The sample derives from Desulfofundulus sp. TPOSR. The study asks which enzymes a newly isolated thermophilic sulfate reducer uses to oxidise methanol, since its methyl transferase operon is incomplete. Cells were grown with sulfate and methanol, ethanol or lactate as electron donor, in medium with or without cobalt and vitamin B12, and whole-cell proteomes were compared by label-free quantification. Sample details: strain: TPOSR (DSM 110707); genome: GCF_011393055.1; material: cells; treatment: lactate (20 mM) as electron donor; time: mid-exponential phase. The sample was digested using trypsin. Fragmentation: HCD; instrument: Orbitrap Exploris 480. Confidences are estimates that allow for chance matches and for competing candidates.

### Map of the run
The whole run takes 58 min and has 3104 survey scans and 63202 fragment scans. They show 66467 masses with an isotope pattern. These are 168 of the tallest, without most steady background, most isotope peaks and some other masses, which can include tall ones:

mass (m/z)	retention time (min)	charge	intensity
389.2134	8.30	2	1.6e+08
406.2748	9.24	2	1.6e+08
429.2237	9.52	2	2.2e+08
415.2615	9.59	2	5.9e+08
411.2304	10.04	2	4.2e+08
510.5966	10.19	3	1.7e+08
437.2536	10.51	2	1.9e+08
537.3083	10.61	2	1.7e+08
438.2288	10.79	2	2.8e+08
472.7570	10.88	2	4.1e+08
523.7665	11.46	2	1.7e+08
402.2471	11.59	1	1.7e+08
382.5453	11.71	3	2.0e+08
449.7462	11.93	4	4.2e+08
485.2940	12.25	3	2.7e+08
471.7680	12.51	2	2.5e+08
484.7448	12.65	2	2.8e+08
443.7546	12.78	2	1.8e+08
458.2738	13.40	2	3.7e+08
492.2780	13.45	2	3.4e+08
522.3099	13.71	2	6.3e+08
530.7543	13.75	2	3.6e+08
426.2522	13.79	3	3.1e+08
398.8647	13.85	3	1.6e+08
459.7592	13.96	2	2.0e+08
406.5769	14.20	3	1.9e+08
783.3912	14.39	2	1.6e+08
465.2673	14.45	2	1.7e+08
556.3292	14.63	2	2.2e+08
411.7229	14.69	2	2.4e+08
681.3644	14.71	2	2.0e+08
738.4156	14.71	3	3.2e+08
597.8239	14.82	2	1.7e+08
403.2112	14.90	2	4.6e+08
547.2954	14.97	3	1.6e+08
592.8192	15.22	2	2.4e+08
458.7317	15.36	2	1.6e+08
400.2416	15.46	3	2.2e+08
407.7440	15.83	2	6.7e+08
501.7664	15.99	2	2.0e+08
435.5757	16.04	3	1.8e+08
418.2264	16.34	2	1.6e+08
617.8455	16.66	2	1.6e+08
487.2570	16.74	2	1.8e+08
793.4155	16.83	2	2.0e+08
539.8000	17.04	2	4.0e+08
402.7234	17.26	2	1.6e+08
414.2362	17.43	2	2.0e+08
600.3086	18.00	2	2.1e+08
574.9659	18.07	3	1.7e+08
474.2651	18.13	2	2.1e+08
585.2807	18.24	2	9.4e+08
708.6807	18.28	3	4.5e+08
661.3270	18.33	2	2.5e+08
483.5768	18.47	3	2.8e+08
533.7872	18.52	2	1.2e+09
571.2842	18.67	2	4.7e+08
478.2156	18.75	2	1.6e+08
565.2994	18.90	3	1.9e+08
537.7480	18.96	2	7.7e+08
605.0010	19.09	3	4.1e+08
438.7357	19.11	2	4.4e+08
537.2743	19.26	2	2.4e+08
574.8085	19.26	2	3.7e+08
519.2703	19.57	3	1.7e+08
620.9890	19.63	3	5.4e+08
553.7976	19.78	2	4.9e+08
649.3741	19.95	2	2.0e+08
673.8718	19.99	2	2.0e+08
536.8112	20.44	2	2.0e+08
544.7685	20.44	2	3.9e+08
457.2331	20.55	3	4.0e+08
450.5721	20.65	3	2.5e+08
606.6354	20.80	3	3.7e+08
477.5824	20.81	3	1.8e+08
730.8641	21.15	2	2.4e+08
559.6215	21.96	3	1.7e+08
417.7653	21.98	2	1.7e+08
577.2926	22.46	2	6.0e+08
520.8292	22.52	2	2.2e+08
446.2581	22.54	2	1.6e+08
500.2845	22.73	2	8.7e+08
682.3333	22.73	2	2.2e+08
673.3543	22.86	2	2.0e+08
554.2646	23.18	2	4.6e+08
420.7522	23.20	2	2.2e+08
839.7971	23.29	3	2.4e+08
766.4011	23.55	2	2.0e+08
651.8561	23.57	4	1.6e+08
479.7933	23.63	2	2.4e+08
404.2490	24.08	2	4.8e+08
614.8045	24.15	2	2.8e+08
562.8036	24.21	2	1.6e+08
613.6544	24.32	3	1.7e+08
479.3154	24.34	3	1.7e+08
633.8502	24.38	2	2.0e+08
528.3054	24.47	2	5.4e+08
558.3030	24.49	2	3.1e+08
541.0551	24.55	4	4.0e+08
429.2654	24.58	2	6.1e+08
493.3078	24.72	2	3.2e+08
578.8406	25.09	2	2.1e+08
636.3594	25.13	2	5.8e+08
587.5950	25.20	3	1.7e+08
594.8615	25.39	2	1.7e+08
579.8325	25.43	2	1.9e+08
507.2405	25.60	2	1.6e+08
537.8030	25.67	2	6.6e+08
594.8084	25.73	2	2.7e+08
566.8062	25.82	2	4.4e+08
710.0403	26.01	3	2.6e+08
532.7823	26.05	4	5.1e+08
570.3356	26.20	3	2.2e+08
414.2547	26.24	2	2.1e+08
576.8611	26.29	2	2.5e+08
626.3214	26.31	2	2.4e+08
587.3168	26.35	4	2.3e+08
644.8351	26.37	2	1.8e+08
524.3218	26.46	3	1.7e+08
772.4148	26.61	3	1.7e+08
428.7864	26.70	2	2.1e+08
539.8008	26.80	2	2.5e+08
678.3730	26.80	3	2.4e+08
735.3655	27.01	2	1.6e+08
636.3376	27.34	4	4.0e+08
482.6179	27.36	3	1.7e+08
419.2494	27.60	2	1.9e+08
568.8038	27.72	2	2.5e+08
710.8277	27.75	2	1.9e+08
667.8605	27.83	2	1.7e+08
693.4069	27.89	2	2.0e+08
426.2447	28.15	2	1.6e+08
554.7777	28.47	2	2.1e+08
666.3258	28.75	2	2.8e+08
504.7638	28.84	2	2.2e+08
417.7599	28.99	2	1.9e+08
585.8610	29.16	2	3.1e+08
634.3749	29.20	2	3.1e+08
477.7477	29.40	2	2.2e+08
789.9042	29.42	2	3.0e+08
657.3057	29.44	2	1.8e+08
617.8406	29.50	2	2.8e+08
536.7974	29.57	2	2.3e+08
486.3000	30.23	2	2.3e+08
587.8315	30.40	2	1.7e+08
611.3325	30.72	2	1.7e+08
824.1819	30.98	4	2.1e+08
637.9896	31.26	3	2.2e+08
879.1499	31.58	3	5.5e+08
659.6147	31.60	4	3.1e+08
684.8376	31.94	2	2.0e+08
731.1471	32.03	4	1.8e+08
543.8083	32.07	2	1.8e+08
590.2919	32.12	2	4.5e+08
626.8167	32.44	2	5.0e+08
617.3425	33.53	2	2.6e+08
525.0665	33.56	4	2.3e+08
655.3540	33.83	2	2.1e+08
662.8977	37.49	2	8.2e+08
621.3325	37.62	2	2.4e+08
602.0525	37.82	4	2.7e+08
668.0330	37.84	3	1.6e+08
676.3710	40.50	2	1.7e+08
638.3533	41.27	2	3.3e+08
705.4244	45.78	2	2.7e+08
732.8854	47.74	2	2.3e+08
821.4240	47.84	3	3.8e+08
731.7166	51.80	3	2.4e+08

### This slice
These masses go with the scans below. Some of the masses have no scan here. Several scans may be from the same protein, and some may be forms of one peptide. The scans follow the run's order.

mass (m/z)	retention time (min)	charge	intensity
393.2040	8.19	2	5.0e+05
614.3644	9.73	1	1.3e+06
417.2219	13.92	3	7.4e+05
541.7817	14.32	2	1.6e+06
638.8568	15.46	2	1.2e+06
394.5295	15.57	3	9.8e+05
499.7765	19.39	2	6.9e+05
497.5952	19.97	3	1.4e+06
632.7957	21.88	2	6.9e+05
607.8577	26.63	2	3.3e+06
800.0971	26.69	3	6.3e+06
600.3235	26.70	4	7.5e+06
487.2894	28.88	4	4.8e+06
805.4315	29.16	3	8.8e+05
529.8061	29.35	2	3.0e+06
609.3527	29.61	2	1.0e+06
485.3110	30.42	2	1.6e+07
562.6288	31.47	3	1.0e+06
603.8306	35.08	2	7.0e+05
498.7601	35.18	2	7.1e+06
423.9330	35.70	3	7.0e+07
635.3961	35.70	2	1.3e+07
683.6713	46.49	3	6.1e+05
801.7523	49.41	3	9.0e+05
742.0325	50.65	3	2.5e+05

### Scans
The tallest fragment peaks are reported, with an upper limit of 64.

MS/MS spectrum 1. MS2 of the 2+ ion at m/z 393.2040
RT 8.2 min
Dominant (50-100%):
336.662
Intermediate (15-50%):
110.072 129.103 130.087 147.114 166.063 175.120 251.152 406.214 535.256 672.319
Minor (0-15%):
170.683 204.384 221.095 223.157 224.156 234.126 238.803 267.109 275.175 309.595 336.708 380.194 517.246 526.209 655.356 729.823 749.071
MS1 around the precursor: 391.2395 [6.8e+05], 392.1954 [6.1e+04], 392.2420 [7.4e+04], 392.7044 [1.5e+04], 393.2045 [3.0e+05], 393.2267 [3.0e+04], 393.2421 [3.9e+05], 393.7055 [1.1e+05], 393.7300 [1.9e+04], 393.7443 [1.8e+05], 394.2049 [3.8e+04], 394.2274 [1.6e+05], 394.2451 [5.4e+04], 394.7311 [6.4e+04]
Peptide: LHEMGAK [confident, 99%]
Protein: Endonuclease MutS2 (mutS2, A0A1M6F579, Desulfofundulus thermosubterraneus)
Fragment ions: imm(H) at 110.072, y1-H2O at 129.103, y1-NH3 at 130.087, y1 at 147.114, a2 at 223.157, b2 at 251.152, HE internal at 267.109, y3 at 275.175, y6^2 at 336.662, b3 at 380.194, y4 at 406.214, y5-H2O at 517.246, y5 at 535.256, y6 at 672.319

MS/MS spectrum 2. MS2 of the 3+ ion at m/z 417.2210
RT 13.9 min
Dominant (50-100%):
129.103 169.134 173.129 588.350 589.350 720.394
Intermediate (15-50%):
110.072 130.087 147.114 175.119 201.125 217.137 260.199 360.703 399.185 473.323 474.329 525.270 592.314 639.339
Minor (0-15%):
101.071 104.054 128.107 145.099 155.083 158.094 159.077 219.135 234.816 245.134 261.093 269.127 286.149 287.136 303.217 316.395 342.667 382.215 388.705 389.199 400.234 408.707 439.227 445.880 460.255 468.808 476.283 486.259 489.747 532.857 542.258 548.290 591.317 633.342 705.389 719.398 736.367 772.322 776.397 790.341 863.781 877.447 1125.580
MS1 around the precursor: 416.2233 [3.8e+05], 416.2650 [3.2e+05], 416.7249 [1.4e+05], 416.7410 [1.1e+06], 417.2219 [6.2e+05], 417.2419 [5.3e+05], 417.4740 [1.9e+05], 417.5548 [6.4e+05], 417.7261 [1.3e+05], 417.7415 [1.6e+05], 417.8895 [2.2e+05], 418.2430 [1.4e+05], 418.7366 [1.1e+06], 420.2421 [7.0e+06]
Peptide: TVATTHYSELK [confident, 99%]
Protein: Endonuclease MutS2 (mutS2, A0A1M6F579, Desulfofundulus thermosubterraneus)
Fragment ions: imm(H) at 110.072, y1-H2O at 129.103, y1-NH3 at 130.087, y1 at 147.114, a2 at 173.129, b2 at 201.125, y2 at 260.199, y6^2 at 388.705, y7^2 at 439.227, y8^2 at 489.747, y9^2 at 525.270, y5 at 639.339, y6 at 776.397, y7 at 877.447

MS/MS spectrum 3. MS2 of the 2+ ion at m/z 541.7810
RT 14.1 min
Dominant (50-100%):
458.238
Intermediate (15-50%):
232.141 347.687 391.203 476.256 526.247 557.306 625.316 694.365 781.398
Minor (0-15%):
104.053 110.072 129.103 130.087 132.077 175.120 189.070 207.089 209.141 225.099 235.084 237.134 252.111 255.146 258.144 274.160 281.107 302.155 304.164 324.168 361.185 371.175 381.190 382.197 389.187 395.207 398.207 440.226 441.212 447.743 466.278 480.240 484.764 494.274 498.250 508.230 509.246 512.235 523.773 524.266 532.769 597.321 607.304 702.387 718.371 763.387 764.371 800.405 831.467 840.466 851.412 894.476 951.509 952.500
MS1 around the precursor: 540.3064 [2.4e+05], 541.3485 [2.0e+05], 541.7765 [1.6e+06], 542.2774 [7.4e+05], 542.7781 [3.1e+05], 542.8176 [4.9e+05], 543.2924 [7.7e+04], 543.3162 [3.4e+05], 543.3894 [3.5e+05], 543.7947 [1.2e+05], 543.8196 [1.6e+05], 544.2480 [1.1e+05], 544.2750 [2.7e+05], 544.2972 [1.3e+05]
Peptide: MGISHVPEGR [probable, 90%]
Protein: Amino acid/amide ABC transporter ATP-binding protein 2, HAAT family (SAMN02745219_00933, A0A1M6DIN8, Desulfofundulus thermosubterraneus)
Fragment ions: imm(M) at 104.053, imm(H) at 110.072, y1 at 175.120, b2 at 189.070, SH-H2O internal at 207.089, HV-CO internal at 209.141, SH internal at 225.099, y2 at 232.141, HV internal at 237.134, GIS internal at 258.144, a3 at 274.160, b3 at 302.155, SHV internal at 324.168, y6^2 at 347.687, y3 at 361.185, b4-H2O at 371.175, y7-H2O^2 at 382.197, b4 at 389.187, y7^2 at 391.203, GISH internal at 395.207, y4-H2O at 440.226, y4-NH3 at 441.212, y8^2 at 447.743, y4 at 458.238, y9^2 at 476.256, a5 at 498.250, b5-H2O at 508.230, b5 at 526.247, prec-H2O^2 at 532.769, y5 at 557.306, a6 at 597.321, b6-H2O at 607.304, b6 at 625.316, y6 at 694.365, y7-H2O at 763.387, y7-NH3 at 764.371, y7 at 781.398, b8 at 851.412, y8 at 894.476, y9 at 951.509

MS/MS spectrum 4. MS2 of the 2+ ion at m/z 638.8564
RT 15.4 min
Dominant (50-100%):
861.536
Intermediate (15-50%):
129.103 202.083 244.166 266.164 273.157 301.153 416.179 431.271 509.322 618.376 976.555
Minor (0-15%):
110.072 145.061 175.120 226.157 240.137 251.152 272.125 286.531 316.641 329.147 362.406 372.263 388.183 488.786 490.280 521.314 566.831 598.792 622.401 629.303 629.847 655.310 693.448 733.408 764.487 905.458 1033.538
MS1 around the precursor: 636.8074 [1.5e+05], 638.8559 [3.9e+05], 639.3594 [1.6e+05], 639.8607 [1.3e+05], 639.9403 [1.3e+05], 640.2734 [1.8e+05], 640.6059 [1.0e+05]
Peptide: SGGVDPAALHKPK [confident, 99%]
Protein: Transcription termination factor Rho (rho, A0A1M6KCL8, Desulfofundulus thermosubterraneus)
Fragment ions: imm(H) at 110.072, y1-H2O at 129.103, b2 at 145.061, b3 at 202.083, y2-H2O at 226.157, PAA internal at 240.137, y2 at 244.166, LH internal at 251.152, HK internal at 266.164, GVD internal at 272.125, a4 at 273.157, b4 at 301.153, GGVD internal at 329.147, y3 at 372.263, a5 at 388.183, b5 at 416.179, y8^2 at 431.271, y9^2 at 488.786, PAALH internal at 490.280, y4 at 509.322, y11^2 at 566.831, PAALHK internal at 618.376, y5 at 622.401, prec-H2O^2 at 629.847, b8 at 655.310, y6 at 693.448, y7 at 764.487, y8 at 861.536, b10 at 905.458, y9 at 976.555, b11 at 1033.538

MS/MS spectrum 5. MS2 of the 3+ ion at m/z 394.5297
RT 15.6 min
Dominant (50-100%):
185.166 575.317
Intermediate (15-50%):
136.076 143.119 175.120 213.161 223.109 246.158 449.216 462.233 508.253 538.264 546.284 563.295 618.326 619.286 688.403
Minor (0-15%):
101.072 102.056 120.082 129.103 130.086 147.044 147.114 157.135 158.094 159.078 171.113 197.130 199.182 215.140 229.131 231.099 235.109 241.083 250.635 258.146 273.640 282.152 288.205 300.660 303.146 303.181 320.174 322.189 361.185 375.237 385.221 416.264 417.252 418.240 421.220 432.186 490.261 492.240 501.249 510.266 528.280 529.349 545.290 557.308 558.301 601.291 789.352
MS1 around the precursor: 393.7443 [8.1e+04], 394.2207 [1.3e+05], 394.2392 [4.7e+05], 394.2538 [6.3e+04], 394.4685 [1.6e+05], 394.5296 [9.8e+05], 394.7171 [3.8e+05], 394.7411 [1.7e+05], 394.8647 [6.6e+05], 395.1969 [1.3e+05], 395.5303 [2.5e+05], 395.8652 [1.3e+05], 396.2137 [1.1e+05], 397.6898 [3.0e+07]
Peptide: no confident match

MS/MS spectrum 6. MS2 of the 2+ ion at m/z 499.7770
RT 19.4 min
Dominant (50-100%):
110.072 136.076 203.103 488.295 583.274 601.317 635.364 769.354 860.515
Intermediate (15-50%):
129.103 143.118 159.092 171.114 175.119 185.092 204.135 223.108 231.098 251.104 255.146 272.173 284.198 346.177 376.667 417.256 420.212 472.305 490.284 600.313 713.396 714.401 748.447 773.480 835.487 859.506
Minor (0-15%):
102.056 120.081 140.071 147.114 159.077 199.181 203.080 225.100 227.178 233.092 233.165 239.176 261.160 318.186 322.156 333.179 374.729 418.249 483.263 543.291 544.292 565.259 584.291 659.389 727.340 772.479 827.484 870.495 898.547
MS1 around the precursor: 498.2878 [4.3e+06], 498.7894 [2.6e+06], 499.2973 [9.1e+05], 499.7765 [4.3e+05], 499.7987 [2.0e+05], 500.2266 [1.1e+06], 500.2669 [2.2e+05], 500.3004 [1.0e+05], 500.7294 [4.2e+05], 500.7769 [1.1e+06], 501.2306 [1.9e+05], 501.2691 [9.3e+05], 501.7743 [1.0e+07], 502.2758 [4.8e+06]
Peptide: YSLFAGGKR [probable, 95%]
Protein: Farnesyl diphosphate synthase (SAMN02745219_02213, A0A1M6I681, Desulfofundulus thermosubterraneus)
Fragment ions: imm(F) at 120.081, imm(Y) at 136.076, y1 at 175.119, a2 at 223.108, b2-H2O at 233.092, b2 at 251.104, y6^2 at 318.186, b3-H2O at 346.177, y7^2 at 374.729, y4 at 417.256, y5 at 488.295, y6 at 635.364, y7 at 748.447, y8 at 835.487
Probable co-eluting peptide: TEWYSEGK [z=2] - y1 at 147.114, y2 at 204.135, b2 at 231.098, y3 at 333.179, y4 at 420.212, y5 at 583.274, y6 at 769.354

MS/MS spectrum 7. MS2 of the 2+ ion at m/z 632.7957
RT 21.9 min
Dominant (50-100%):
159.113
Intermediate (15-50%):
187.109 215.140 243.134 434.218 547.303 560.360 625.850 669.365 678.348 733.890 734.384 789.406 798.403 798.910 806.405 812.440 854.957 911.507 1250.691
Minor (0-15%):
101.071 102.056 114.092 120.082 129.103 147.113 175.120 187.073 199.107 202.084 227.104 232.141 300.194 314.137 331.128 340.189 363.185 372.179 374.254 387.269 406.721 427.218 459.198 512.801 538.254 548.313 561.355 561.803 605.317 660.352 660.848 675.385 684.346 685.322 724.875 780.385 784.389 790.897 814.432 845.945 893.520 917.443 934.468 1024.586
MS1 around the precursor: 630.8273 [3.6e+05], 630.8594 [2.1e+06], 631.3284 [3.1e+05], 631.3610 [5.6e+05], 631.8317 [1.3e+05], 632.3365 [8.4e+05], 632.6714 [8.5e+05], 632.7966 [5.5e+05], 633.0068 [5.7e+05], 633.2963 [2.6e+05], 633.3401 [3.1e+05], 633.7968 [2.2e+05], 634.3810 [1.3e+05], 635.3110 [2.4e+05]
Peptide: SGGEQQMLAMGR [confident, 99%]
Protein: Amino acid/amide ABC transporter ATP-binding protein 2, HAAT family (SAMN02745219_00933, A0A1M6DIN8, Desulfofundulus thermosubterraneus)
Fragment ions: imm(Q) at 101.071, imm(E) at 102.056, y1 at 175.120, b3 at 202.084, y2 at 232.141, b4 at 331.128, y3 at 363.185, y4 at 434.218, y5 at 547.303, y6 at 678.348, y7 at 806.405, y8-NH3 at 917.443, y8 at 934.468

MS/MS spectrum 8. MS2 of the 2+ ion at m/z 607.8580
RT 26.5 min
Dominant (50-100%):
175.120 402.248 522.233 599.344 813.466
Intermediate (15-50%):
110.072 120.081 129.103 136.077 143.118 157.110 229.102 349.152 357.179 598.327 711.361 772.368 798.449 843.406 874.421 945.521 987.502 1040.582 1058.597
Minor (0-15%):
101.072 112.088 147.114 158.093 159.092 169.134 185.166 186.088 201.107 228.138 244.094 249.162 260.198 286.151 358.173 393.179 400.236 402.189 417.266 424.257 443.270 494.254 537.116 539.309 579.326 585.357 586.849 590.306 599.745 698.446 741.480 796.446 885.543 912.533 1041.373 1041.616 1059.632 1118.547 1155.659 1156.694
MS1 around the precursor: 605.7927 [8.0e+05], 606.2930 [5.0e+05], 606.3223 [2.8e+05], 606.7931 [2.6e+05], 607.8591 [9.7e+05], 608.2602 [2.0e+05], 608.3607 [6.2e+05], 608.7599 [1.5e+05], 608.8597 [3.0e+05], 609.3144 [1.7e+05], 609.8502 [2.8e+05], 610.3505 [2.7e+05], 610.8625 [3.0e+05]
Peptide: RLFPAIDVQR [confident, 99%]
Protein: Transcription termination factor Rho (rho, A0A1M6KCL8, Desulfofundulus thermosubterraneus)
Fragment ions: imm(Q) at 101.072, imm(R-NH3) at 112.088, imm(F) at 120.081, y1-H2O at 157.110, y1-NH3 at 158.093, y1 at 175.120, y2-NH3 at 286.151, b3-NH3 at 400.236, y3 at 402.248, b3 at 417.266, b5 at 585.357, prec-NH3^2 at 599.344, b6 at 698.446, b7-NH3 at 796.446, y7 at 798.449, b7 at 813.466, b8 at 912.533, y8 at 945.521, b9 at 1040.582, y9 at 1058.597

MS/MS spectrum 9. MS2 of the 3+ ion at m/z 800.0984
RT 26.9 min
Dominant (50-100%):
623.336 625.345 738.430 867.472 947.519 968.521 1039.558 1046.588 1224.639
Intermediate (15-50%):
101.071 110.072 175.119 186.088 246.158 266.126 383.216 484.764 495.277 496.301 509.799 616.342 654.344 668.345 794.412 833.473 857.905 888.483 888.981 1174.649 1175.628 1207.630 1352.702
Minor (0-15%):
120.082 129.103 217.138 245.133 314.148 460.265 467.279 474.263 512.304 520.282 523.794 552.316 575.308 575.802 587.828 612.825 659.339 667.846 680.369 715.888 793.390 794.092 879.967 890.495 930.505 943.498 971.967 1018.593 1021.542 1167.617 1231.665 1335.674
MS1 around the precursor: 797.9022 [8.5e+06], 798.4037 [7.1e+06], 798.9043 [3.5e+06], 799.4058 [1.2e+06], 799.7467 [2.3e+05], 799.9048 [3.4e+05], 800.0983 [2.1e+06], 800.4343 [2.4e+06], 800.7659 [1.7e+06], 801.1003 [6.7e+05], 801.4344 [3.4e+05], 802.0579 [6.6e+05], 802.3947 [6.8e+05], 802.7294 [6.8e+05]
Peptide: IMLHQPLGGVQGQATEIEIHAR [confident, 99%]
Protein: ATP-dependent Clp protease proteolytic subunit (clpP, A0A1M6IYQ1, Desulfofundulus thermosubterraneus)
Fragment ions: imm(Q) at 101.071, imm(H) at 110.072, y1 at 175.119, QG internal at 186.088, a2 at 217.138, b2 at 245.133, y2 at 246.158, HQ internal at 266.126, QGQ internal at 314.148, y3 at 383.216, a4 at 467.279, b9^2 at 474.263, y8^2 at 484.764, b4 at 495.277, y4 at 496.301, y9^2 at 520.282, b10^2 at 523.794, PLGGVQ internal at 552.316, y10-H2O^2 at 575.308, y10-NH3^2 at 575.802, b11^2 at 587.828, y11^2 at 612.825, b12^2 at 616.342, b5 at 623.336, y5 at 625.345, y12-H2O^2 at 667.846, y12-NH3^2 at 668.345, b13^2 at 680.369, b14^2 at 715.888, y6 at 738.430, prec-H2O^3 at 794.092, b7 at 833.473, y7 at 867.472, y17-NH3^2 at 879.967, y17^2 at 888.483, y17^2 isotope at 888.981, b8 at 890.495, y18-H2O^2 at 943.498, b9 at 947.519, y8 at 968.521, a10 at 1018.593, y9-H2O at 1021.542, y9 at 1039.558, b10 at 1046.588, y10 at 1167.617, b11 at 1174.649, y11 at 1224.639, b12 at 1231.665, y12-NH3 at 1335.674, y12 at 1352.702

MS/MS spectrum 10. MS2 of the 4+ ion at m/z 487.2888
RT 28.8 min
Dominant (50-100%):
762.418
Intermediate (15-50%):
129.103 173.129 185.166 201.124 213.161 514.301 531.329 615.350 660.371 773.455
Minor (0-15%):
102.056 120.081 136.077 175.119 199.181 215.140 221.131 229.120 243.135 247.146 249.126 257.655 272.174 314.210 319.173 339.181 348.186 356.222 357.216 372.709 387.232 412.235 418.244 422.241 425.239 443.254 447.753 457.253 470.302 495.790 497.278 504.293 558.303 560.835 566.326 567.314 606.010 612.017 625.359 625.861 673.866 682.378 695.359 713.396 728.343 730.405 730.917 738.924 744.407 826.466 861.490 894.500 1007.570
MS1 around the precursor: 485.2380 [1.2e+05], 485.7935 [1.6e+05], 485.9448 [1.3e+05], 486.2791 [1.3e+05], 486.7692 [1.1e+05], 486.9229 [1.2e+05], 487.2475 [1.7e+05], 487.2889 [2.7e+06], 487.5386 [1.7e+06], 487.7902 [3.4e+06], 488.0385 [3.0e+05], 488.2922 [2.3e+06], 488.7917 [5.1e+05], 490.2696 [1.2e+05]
Peptide: IKDILNELLAKHTGQPR [confident, 99%]
Protein: ATP-dependent Clp protease proteolytic subunit (clpP, A0A1M6IYQ1, Desulfofundulus thermosubterraneus)
Fragment ions: imm(E) at 102.056, y1 at 175.119, y2 at 272.174, y6-H2O^2 at 339.181, y6^2 at 348.186, b3 at 357.216, y7^2 at 412.235, y8^2 at 447.753, y4 at 457.253, b4 at 470.302, y9-NH3^2 at 495.790, y9^2 at 504.293, y5 at 558.303, y10^2 at 560.835, y11^2 at 625.359, y11^2 isotope at 625.861, y12-NH3^2 at 673.866, y12^2 at 682.378, y6 at 695.359, y13-NH3^2 at 730.405, y13^2 at 738.924, b7 at 826.466, y8 at 894.500, y9 at 1007.570

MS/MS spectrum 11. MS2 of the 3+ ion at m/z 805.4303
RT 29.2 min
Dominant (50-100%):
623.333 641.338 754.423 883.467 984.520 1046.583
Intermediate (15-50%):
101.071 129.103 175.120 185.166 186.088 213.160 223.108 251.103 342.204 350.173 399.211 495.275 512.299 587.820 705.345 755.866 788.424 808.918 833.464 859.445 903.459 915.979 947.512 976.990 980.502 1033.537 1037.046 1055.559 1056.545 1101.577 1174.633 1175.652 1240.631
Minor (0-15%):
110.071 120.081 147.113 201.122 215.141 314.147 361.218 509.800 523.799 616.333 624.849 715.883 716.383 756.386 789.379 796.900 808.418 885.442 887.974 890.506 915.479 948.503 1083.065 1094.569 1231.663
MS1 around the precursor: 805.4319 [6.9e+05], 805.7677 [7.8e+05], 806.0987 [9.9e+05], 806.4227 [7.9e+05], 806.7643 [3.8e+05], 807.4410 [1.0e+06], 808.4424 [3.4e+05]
Relative to scan 9, the neutral mass is about 16.00 Da heavier. Shared peaks include scan 9's b10, b10^2, b11, b11^2, b12, b12^2, b14^2 and y1. Moved by the same mass: scan 9's y3 to 399.211, y4 to 512.299, y5 to 641.338, y6 to 754.423, y7 to 883.467.
Peptide: IMLHQPLGGVQGQATEIEIH(+15.99)AR [likely, 75%]
Protein: ATP-dependent Clp protease proteolytic subunit (clpP, A0A1M6IYQ1, Desulfofundulus thermosubterraneus), if the peptide is right
Fragment ions: imm(Q) at 101.071, imm(H) at 110.071, y1 at 175.120, QG internal at 186.088, QGQ internal at 314.147, y3 at 399.211, b4 at 495.275, y4 at 512.299, b10^2 at 523.799, b11^2 at 587.820, b12^2 at 616.333, b5 at 623.333, y5 at 641.338, b14^2 at 715.883, b14^2 isotope at 716.383, y6 at 754.423, b7 at 833.464, y7 at 883.467, y17-NH3^2 at 887.974, b8 at 890.506, b9 at 947.512, y8 at 984.520, b10 at 1046.583, y9 at 1055.559, b11 at 1174.633, b12 at 1231.663, y11 at 1240.631

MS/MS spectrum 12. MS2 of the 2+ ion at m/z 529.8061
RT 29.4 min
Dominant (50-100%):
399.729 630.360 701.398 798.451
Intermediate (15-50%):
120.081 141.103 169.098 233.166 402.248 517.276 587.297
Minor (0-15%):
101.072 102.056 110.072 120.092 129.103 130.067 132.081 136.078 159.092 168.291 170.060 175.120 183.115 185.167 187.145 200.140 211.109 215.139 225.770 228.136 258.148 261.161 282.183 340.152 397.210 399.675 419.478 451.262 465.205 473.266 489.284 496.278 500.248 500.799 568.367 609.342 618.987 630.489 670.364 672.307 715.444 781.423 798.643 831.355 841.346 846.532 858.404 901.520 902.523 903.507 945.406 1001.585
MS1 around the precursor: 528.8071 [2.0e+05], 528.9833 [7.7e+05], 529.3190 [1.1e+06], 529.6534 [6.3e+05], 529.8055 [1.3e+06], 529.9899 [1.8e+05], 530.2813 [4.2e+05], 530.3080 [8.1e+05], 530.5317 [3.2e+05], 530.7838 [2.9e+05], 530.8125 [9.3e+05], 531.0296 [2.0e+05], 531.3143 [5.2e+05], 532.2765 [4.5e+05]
Compared with scan 8, the neutral mass is about 156.10 Da lighter. The peaks in common include that scan's y1, y3 and y7. Shifted by that mass: that scan's b3 to 261.161 (b2 here).
Peptide: LFPAIDVQR [confident, 99%]
Protein: Transcription termination factor Rho (rho, A0A1M6KCL8, Desulfofundulus thermosubterraneus)
Fragment ions: imm(Q) at 101.072, imm(F) at 120.081, PA-CO internal at 141.103, PA internal at 169.098, y1 at 175.120, VQ-CO internal at 200.140, VQ internal at 228.136, a2 at 233.166, b2 at 261.161, PAI internal at 282.183, PAID internal at 397.210, y7^2 at 399.729, y3 at 402.248, y8^2 at 473.266, PAIDV internal at 496.278, y4-NH3 at 500.248, y4 at 517.276, y5 at 630.360, y6 at 701.398, y7-NH3 at 781.423, y7 at 798.451

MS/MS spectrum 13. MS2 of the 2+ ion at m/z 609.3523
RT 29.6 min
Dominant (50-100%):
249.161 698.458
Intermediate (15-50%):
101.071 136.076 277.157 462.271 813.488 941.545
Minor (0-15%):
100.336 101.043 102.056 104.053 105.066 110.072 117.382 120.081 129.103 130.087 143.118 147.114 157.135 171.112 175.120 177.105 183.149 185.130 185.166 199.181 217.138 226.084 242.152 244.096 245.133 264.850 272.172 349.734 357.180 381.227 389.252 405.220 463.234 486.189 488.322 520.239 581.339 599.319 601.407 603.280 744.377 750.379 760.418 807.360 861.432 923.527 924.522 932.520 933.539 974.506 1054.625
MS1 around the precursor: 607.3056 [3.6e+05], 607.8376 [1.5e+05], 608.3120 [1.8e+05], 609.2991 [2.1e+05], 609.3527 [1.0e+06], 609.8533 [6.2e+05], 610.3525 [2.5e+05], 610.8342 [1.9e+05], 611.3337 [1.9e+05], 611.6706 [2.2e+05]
Peptide: YLQDPIVTIR [confident, 99%]
Protein: Endonuclease MutS2 (mutS2, A0A1M6F579, Desulfofundulus thermosubterraneus)
Fragment ions: imm(Q) at 101.071, imm(Y) at 136.076, y1 at 175.120, LQ internal at 242.152, QD internal at 244.096, a2 at 249.161, b2 at 277.157, y6^2 at 349.734, LQD internal at 357.180, y3 at 389.252, b3 at 405.220, y8-H2O^2 at 462.271, y4 at 488.322, b4 at 520.239, y5 at 601.407, y6 at 698.458, y7 at 813.488, y8-H2O at 923.527, y8-NH3 at 924.522, y8 at 941.545, y9 at 1054.625

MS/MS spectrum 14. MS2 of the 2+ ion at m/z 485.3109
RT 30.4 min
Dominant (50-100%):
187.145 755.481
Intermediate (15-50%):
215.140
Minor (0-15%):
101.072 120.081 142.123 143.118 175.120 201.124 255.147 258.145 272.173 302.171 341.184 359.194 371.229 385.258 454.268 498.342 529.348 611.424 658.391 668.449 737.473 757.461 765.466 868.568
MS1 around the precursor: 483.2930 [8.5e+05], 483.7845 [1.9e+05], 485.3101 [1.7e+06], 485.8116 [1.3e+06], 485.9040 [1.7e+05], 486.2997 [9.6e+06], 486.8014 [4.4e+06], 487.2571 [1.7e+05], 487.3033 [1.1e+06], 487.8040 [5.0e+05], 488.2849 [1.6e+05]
Peptide: TISGLLIPR [confident, 99%]
Protein: Amino acid/amide ABC transporter ATP-binding protein 2, HAAT family (SAMN02745219_00933, A0A1M6DIN8, Desulfofundulus thermosubterraneus)
Fragment ions: y1 at 175.120, a2 at 187.145, IS internal at 201.124, b2 at 215.140, y2-NH3 at 255.147, ISG internal at 258.145, y2 at 272.173, b3 at 302.171, b4-H2O at 341.184, b4 at 359.194, ISGL internal at 371.229, y3 at 385.258, b5-H2O at 454.268, y4 at 498.342, y5 at 611.424, y6 at 668.449, y7-H2O at 737.473, y7 at 755.481, y8 at 868.568

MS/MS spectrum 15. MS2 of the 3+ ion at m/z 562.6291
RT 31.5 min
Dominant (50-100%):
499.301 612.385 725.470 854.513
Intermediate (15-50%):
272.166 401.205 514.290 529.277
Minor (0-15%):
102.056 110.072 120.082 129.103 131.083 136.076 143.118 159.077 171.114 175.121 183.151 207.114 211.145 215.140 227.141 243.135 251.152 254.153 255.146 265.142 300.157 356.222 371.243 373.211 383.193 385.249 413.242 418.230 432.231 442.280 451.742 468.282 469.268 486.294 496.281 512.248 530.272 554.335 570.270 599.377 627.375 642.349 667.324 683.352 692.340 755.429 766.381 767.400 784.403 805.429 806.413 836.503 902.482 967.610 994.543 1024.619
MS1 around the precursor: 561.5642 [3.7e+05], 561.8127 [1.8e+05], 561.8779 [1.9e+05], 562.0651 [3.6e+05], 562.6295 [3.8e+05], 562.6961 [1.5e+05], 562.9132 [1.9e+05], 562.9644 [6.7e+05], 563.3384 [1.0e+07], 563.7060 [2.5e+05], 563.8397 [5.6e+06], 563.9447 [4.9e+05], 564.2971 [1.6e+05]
Peptide: LHFDGLTPLYPQER [probable, 90%]
Protein: Transcription termination factor Rho (rho, A0A1M6KCL8, Desulfofundulus thermosubterraneus) (or a close relative)
Fragment ions: imm(E) at 102.056, imm(H) at 110.072, imm(F) at 120.082, imm(Y) at 136.076, y1 at 175.121, b2 at 251.152, y4^2 at 265.142, b8-H2O^2 at 432.231, y7^2 at 451.742, y4-NH3 at 512.248, y4 at 529.277, b5 at 570.270, b6 at 683.352, y5 at 692.340, b7 at 784.403, y6 at 805.429, y7 at 902.482, b9 at 994.543

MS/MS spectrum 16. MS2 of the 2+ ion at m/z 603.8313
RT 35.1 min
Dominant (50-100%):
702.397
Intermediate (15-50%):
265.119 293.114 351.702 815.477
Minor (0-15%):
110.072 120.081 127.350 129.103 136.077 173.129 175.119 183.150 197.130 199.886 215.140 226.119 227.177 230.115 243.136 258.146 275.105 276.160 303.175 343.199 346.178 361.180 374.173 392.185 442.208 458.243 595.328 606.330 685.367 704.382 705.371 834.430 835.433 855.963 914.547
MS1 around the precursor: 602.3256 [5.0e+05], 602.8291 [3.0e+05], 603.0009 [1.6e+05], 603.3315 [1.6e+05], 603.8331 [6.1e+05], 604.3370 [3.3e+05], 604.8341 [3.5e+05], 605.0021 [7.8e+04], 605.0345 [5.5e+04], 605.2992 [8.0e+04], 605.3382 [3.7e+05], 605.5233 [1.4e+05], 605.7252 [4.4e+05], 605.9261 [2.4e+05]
Peptide: EYVLPPVFSR [probable, 90%]
Protein: Amino acid transporter (SAMN02745219_02475, A0A1M6J0N8, Desulfofundulus thermosubterraneus)
Fragment ions: imm(F) at 120.081, imm(Y) at 136.077, y1 at 175.119, PV internal at 197.130, a2 at 265.119, b2-H2O at 275.105, b2 at 293.114, y5^2 at 303.175, y6^2 at 351.702, b3-H2O at 374.173, b3 at 392.185, prec-NH3^2 at 595.328, y6-NH3 at 685.367, y6 at 702.397, y7 at 815.477, y8 at 914.547

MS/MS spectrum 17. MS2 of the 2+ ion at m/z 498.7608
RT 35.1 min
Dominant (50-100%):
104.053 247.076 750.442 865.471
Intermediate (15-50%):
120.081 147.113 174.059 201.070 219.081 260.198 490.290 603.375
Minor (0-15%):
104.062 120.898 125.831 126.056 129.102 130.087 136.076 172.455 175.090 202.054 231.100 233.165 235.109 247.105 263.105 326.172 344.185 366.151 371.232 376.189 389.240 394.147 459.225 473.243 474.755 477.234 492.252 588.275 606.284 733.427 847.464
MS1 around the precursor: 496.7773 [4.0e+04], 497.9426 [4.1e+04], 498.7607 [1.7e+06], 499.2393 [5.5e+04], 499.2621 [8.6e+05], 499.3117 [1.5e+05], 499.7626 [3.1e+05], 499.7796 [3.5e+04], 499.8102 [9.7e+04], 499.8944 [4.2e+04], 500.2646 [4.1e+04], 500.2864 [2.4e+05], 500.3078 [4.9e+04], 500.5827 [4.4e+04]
Peptide: MDFLTELK [confident, 99%]
Protein: Farnesyl diphosphate synthase (SAMN02745219_02213, A0A1M6I681, Desulfofundulus thermosubterraneus)
Fragment ions: imm(M) at 104.053, imm(F) at 120.081, y1-H2O at 129.102, y1-NH3 at 130.087, y1 at 147.113, a2 at 219.081, TE internal at 231.100, DF-CO internal at 235.109, b2 at 247.076, y2 at 260.198, DF internal at 263.105, LTE-H2O internal at 326.172, LTE internal at 344.185, a3 at 366.151, y3-H2O at 371.232, DFL internal at 376.189, y3 at 389.240, b3 at 394.147, DFLT internal at 477.234, y4 at 490.290, y5 at 603.375, y6 at 750.442, y7-H2O at 847.464, y7 at 865.471

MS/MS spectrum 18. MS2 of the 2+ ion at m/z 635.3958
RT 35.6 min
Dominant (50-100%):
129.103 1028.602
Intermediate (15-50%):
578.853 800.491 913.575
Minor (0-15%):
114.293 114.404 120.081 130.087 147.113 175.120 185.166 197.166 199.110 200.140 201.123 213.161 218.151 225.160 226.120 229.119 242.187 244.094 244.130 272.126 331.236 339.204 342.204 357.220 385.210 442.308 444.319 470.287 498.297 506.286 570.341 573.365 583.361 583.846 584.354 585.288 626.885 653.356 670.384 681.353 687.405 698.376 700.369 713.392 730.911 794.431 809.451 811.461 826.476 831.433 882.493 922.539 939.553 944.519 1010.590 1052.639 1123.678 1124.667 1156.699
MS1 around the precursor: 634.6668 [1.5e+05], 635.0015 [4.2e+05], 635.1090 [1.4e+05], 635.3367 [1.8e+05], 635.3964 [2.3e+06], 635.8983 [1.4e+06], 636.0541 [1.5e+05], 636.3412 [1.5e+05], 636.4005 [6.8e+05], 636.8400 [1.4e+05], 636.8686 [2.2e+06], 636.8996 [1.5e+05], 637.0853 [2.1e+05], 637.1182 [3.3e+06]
Peptide: IKDILNELLAK [confident, 99%]
Protein: ATP-dependent Clp protease proteolytic subunit (clpP, A0A1M6IYQ1, Desulfofundulus thermosubterraneus)
Fragment ions: y1-H2O at 129.103, y1-NH3 at 130.087, y1 at 147.113, y2-H2O at 200.140, y2-NH3 at 201.123, y2 at 218.151, b2-NH3 at 225.160, DI internal at 229.119, b2 at 242.187, NE internal at 244.094, KD internal at 244.130, y3 at 331.236, b3-H2O at 339.204, DIL internal at 342.204, y4 at 444.319, y10-NH3^2 at 570.341, y5 at 573.365, y10^2 at 578.853, prec-NH3^2 at 626.885, y6-NH3 at 670.384, y6 at 687.405, y7 at 800.491, b7-NH3 at 809.451, b7 at 826.476, y8 at 913.575, b8 at 939.553, y9-H2O at 1010.590, y9 at 1028.602, b9 at 1052.639, b10 at 1123.678, y10 at 1156.699

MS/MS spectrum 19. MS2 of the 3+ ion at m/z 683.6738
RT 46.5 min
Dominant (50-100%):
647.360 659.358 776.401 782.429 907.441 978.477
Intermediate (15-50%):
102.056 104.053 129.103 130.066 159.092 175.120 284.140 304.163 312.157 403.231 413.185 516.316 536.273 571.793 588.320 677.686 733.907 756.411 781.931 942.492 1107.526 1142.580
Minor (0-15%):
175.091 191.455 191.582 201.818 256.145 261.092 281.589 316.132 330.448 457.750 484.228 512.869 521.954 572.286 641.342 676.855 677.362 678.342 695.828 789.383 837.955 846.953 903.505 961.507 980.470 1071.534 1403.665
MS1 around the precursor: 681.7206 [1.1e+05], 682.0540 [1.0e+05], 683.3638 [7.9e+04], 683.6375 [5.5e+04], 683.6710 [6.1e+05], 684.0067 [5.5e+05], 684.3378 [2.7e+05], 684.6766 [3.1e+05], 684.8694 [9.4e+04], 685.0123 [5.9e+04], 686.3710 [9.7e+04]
Peptide: KATVGMAPWEAMEMLVER [confident, 99%]
Protein: Transcription termination factor Rho (rho, A0A1M6KCL8, Desulfofundulus thermosubterraneus)
Fragment ions: imm(E) at 102.056, imm(M) at 104.053, imm(W) at 159.092, y1 at 175.120, PW-CO internal at 256.145, ME internal at 261.092, PW internal at 284.140, y2 at 304.163, WE internal at 316.132, y3 at 403.231, PWE internal at 413.185, y4 at 516.316, b10^2 at 536.273, b11^2 at 571.793, b6 at 588.320, b7-H2O at 641.342, y5 at 647.360, b7 at 659.358, y11^2 at 695.828, b8 at 756.411, y6 at 776.401, y7 at 907.441, b9 at 942.492, y8 at 978.477, b10 at 1071.534, y9 at 1107.526, b11 at 1142.580

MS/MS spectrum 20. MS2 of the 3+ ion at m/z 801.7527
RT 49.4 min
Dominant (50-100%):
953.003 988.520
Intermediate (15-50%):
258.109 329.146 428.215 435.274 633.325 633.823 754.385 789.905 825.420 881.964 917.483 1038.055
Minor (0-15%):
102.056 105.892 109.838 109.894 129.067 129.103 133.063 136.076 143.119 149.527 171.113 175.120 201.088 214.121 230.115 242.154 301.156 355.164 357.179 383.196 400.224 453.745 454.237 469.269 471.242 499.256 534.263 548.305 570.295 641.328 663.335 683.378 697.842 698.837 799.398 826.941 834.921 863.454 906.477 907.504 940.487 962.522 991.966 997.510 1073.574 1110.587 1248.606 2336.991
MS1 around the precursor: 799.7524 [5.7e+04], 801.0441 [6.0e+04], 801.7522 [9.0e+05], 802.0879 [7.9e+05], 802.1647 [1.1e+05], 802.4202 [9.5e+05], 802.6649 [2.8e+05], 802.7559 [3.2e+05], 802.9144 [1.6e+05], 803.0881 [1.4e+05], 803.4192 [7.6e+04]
Peptide: AGEAVAAALAALEPFDERADFLR [confident, 99%]
Protein: Farnesyl diphosphate synthase (SAMN02745219_02213, A0A1M6I681, Desulfofundulus thermosubterraneus)
Fragment ions: imm(E) at 102.056, b2 at 129.067, AV-CO internal at 143.119, AV internal at 171.113, y1 at 175.120, EA internal at 201.088, AAA internal at 214.121, a3 at 230.115, b3 at 258.109, b4 at 329.146, GEAV internal at 357.179, a5 at 400.224, b5 at 428.215, y3 at 435.274, y7^2 at 453.745, b6 at 499.256, b7 at 570.295, y10^2 at 633.325, y10^2 isotope at 633.823, b8 at 641.328, y11^2 at 697.842, y12^2 at 754.385, y13^2 at 789.905, y14^2 at 825.420, y15^2 at 881.964, y7 at 906.477, y16^2 at 917.483, y17^2 at 953.003, y18^2 at 988.520, y19^2 at 1038.055, y20^2 at 1073.574, y10-NH3 at 1248.606
Probable co-eluting peptide: AADGGLRDALGILDQAAAYGNMVVTVDHVHR [z=4] - y4 at 548.305, y5 at 663.335, y7 at 863.454, b10 at 940.487, y8 at 962.522, b11 at 997.510

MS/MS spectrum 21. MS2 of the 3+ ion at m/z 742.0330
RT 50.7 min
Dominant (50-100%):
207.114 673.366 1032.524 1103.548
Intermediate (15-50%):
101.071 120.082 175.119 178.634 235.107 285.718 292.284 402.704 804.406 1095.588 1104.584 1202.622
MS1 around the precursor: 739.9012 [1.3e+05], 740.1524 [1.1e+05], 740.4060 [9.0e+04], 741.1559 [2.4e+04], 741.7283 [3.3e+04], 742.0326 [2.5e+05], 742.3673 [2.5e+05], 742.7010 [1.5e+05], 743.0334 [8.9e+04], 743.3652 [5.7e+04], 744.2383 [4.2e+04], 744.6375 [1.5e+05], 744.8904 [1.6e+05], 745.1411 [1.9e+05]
Peptide: SFMTAEQVQVADLMQQLER [probable, 90%]
Protein: Endonuclease MutS2 (mutS2, A0A1M6F579, Desulfofundulus thermosubterraneus)
Fragment ions: imm(Q) at 101.071, imm(F) at 120.082, y1 at 175.119, a2 at 207.114, b2 at 235.107, y6^2 at 402.704, y5 at 673.366, y6 at 804.406, y8 at 1032.524, y9 at 1103.548, y10 at 1202.622

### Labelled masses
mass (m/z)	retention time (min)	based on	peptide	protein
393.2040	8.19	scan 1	LHEMGAK	mutS2
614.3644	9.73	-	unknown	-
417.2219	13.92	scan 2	TVATTHYSELK	mutS2
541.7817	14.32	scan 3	MGISHVPEGR	Amino acid/amide ABC transporter ATP-binding protein 2, HAAT family (A0A1M6DIN8)
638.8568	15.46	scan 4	SGGVDPAALHKPK	rho
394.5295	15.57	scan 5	unknown	-
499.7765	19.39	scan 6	YSLFAGGKR	Farnesyl diphosphate synthase (A0A1M6I681)
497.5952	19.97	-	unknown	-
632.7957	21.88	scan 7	SGGEQQMLAMGR	Amino acid/amide ABC transporter ATP-binding protein 2, HAAT family (A0A1M6DIN8)
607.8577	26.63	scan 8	RLFPAIDVQR	rho
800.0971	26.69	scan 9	IMLHQPLGGVQGQATEIEIHAR	clpP
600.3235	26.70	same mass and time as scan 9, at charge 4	IMLHQPLGGVQGQATEIEIHAR	clpP
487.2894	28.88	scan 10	IKDILNELLAKHTGQPR	clpP
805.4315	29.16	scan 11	IMLHQPLGGVQGQATEIEIH(+15.99)AR (uncertain)	clpP, if the peptide is right
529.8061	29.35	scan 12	LFPAIDVQR	rho
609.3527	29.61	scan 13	YLQDPIVTIR	mutS2
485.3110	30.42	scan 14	TISGLLIPR	Amino acid/amide ABC transporter ATP-binding protein 2, HAAT family (A0A1M6DIN8)
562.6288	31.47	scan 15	LHFDGLTPLYPQER	rho (or a close relative)
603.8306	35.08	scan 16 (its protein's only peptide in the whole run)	EYVLPPVFSR	Amino acid transporter (A0A1M6J0N8) (rests on one peptide)
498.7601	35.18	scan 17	MDFLTELK	Farnesyl diphosphate synthase (A0A1M6I681)
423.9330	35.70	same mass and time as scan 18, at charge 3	IKDILNELLAK	clpP
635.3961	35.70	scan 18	IKDILNELLAK	clpP
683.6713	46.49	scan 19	KATVGMAPWEAMEMLVER	rho
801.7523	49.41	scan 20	AGEAVAAALAALEPFDERADFLR	Farnesyl diphosphate synthase (A0A1M6I681)
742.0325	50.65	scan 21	SFMTAEQVQVADLMQQLER	mutS2

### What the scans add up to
- Scans 1, 2, 13 and 21: 4 peptides of Endonuclease MutS2 (mutS2, A0A1M6F579, Desulfofundulus thermosubterraneus). These scans cover residues 239-248, 491-508 and 564-582 of its 843 residues.
- Scans 3, 7 and 14: 3 peptides of Amino acid/amide ABC transporter ATP-binding protein 2, HAAT family (SAMN02745219_00933, A0A1M6DIN8, Desulfofundulus thermosubterraneus). These scans cover residues 47-55, 77-86 and 137-148 of its 240 residues.
- Scans 4, 8, 12, 15 and 19: 5 peptides of Transcription termination factor Rho (rho, A0A1M6KCL8, Desulfofundulus thermosubterraneus). These scans cover residues 119-132, 271-283, 338-347 and 370-387 of its 428 residues. 1 of the peptides could also come from a close relative.
- Scans 6, 17 and 20: 3 peptides of Farnesyl diphosphate synthase (SAMN02745219_02213, A0A1M6I681, Desulfofundulus thermosubterraneus). These scans cover residues 1-8, 38-46 and 263-285 of its 296 residues.
- Scans 9, 10 and 18: 3 peptides of ATP-dependent Clp protease proteolytic subunit (clpP, A0A1M6IYQ1, Desulfofundulus thermosubterraneus). These scans cover residues 121-142 and 147-163 of its 197 residues. Scan 11 may belong here too.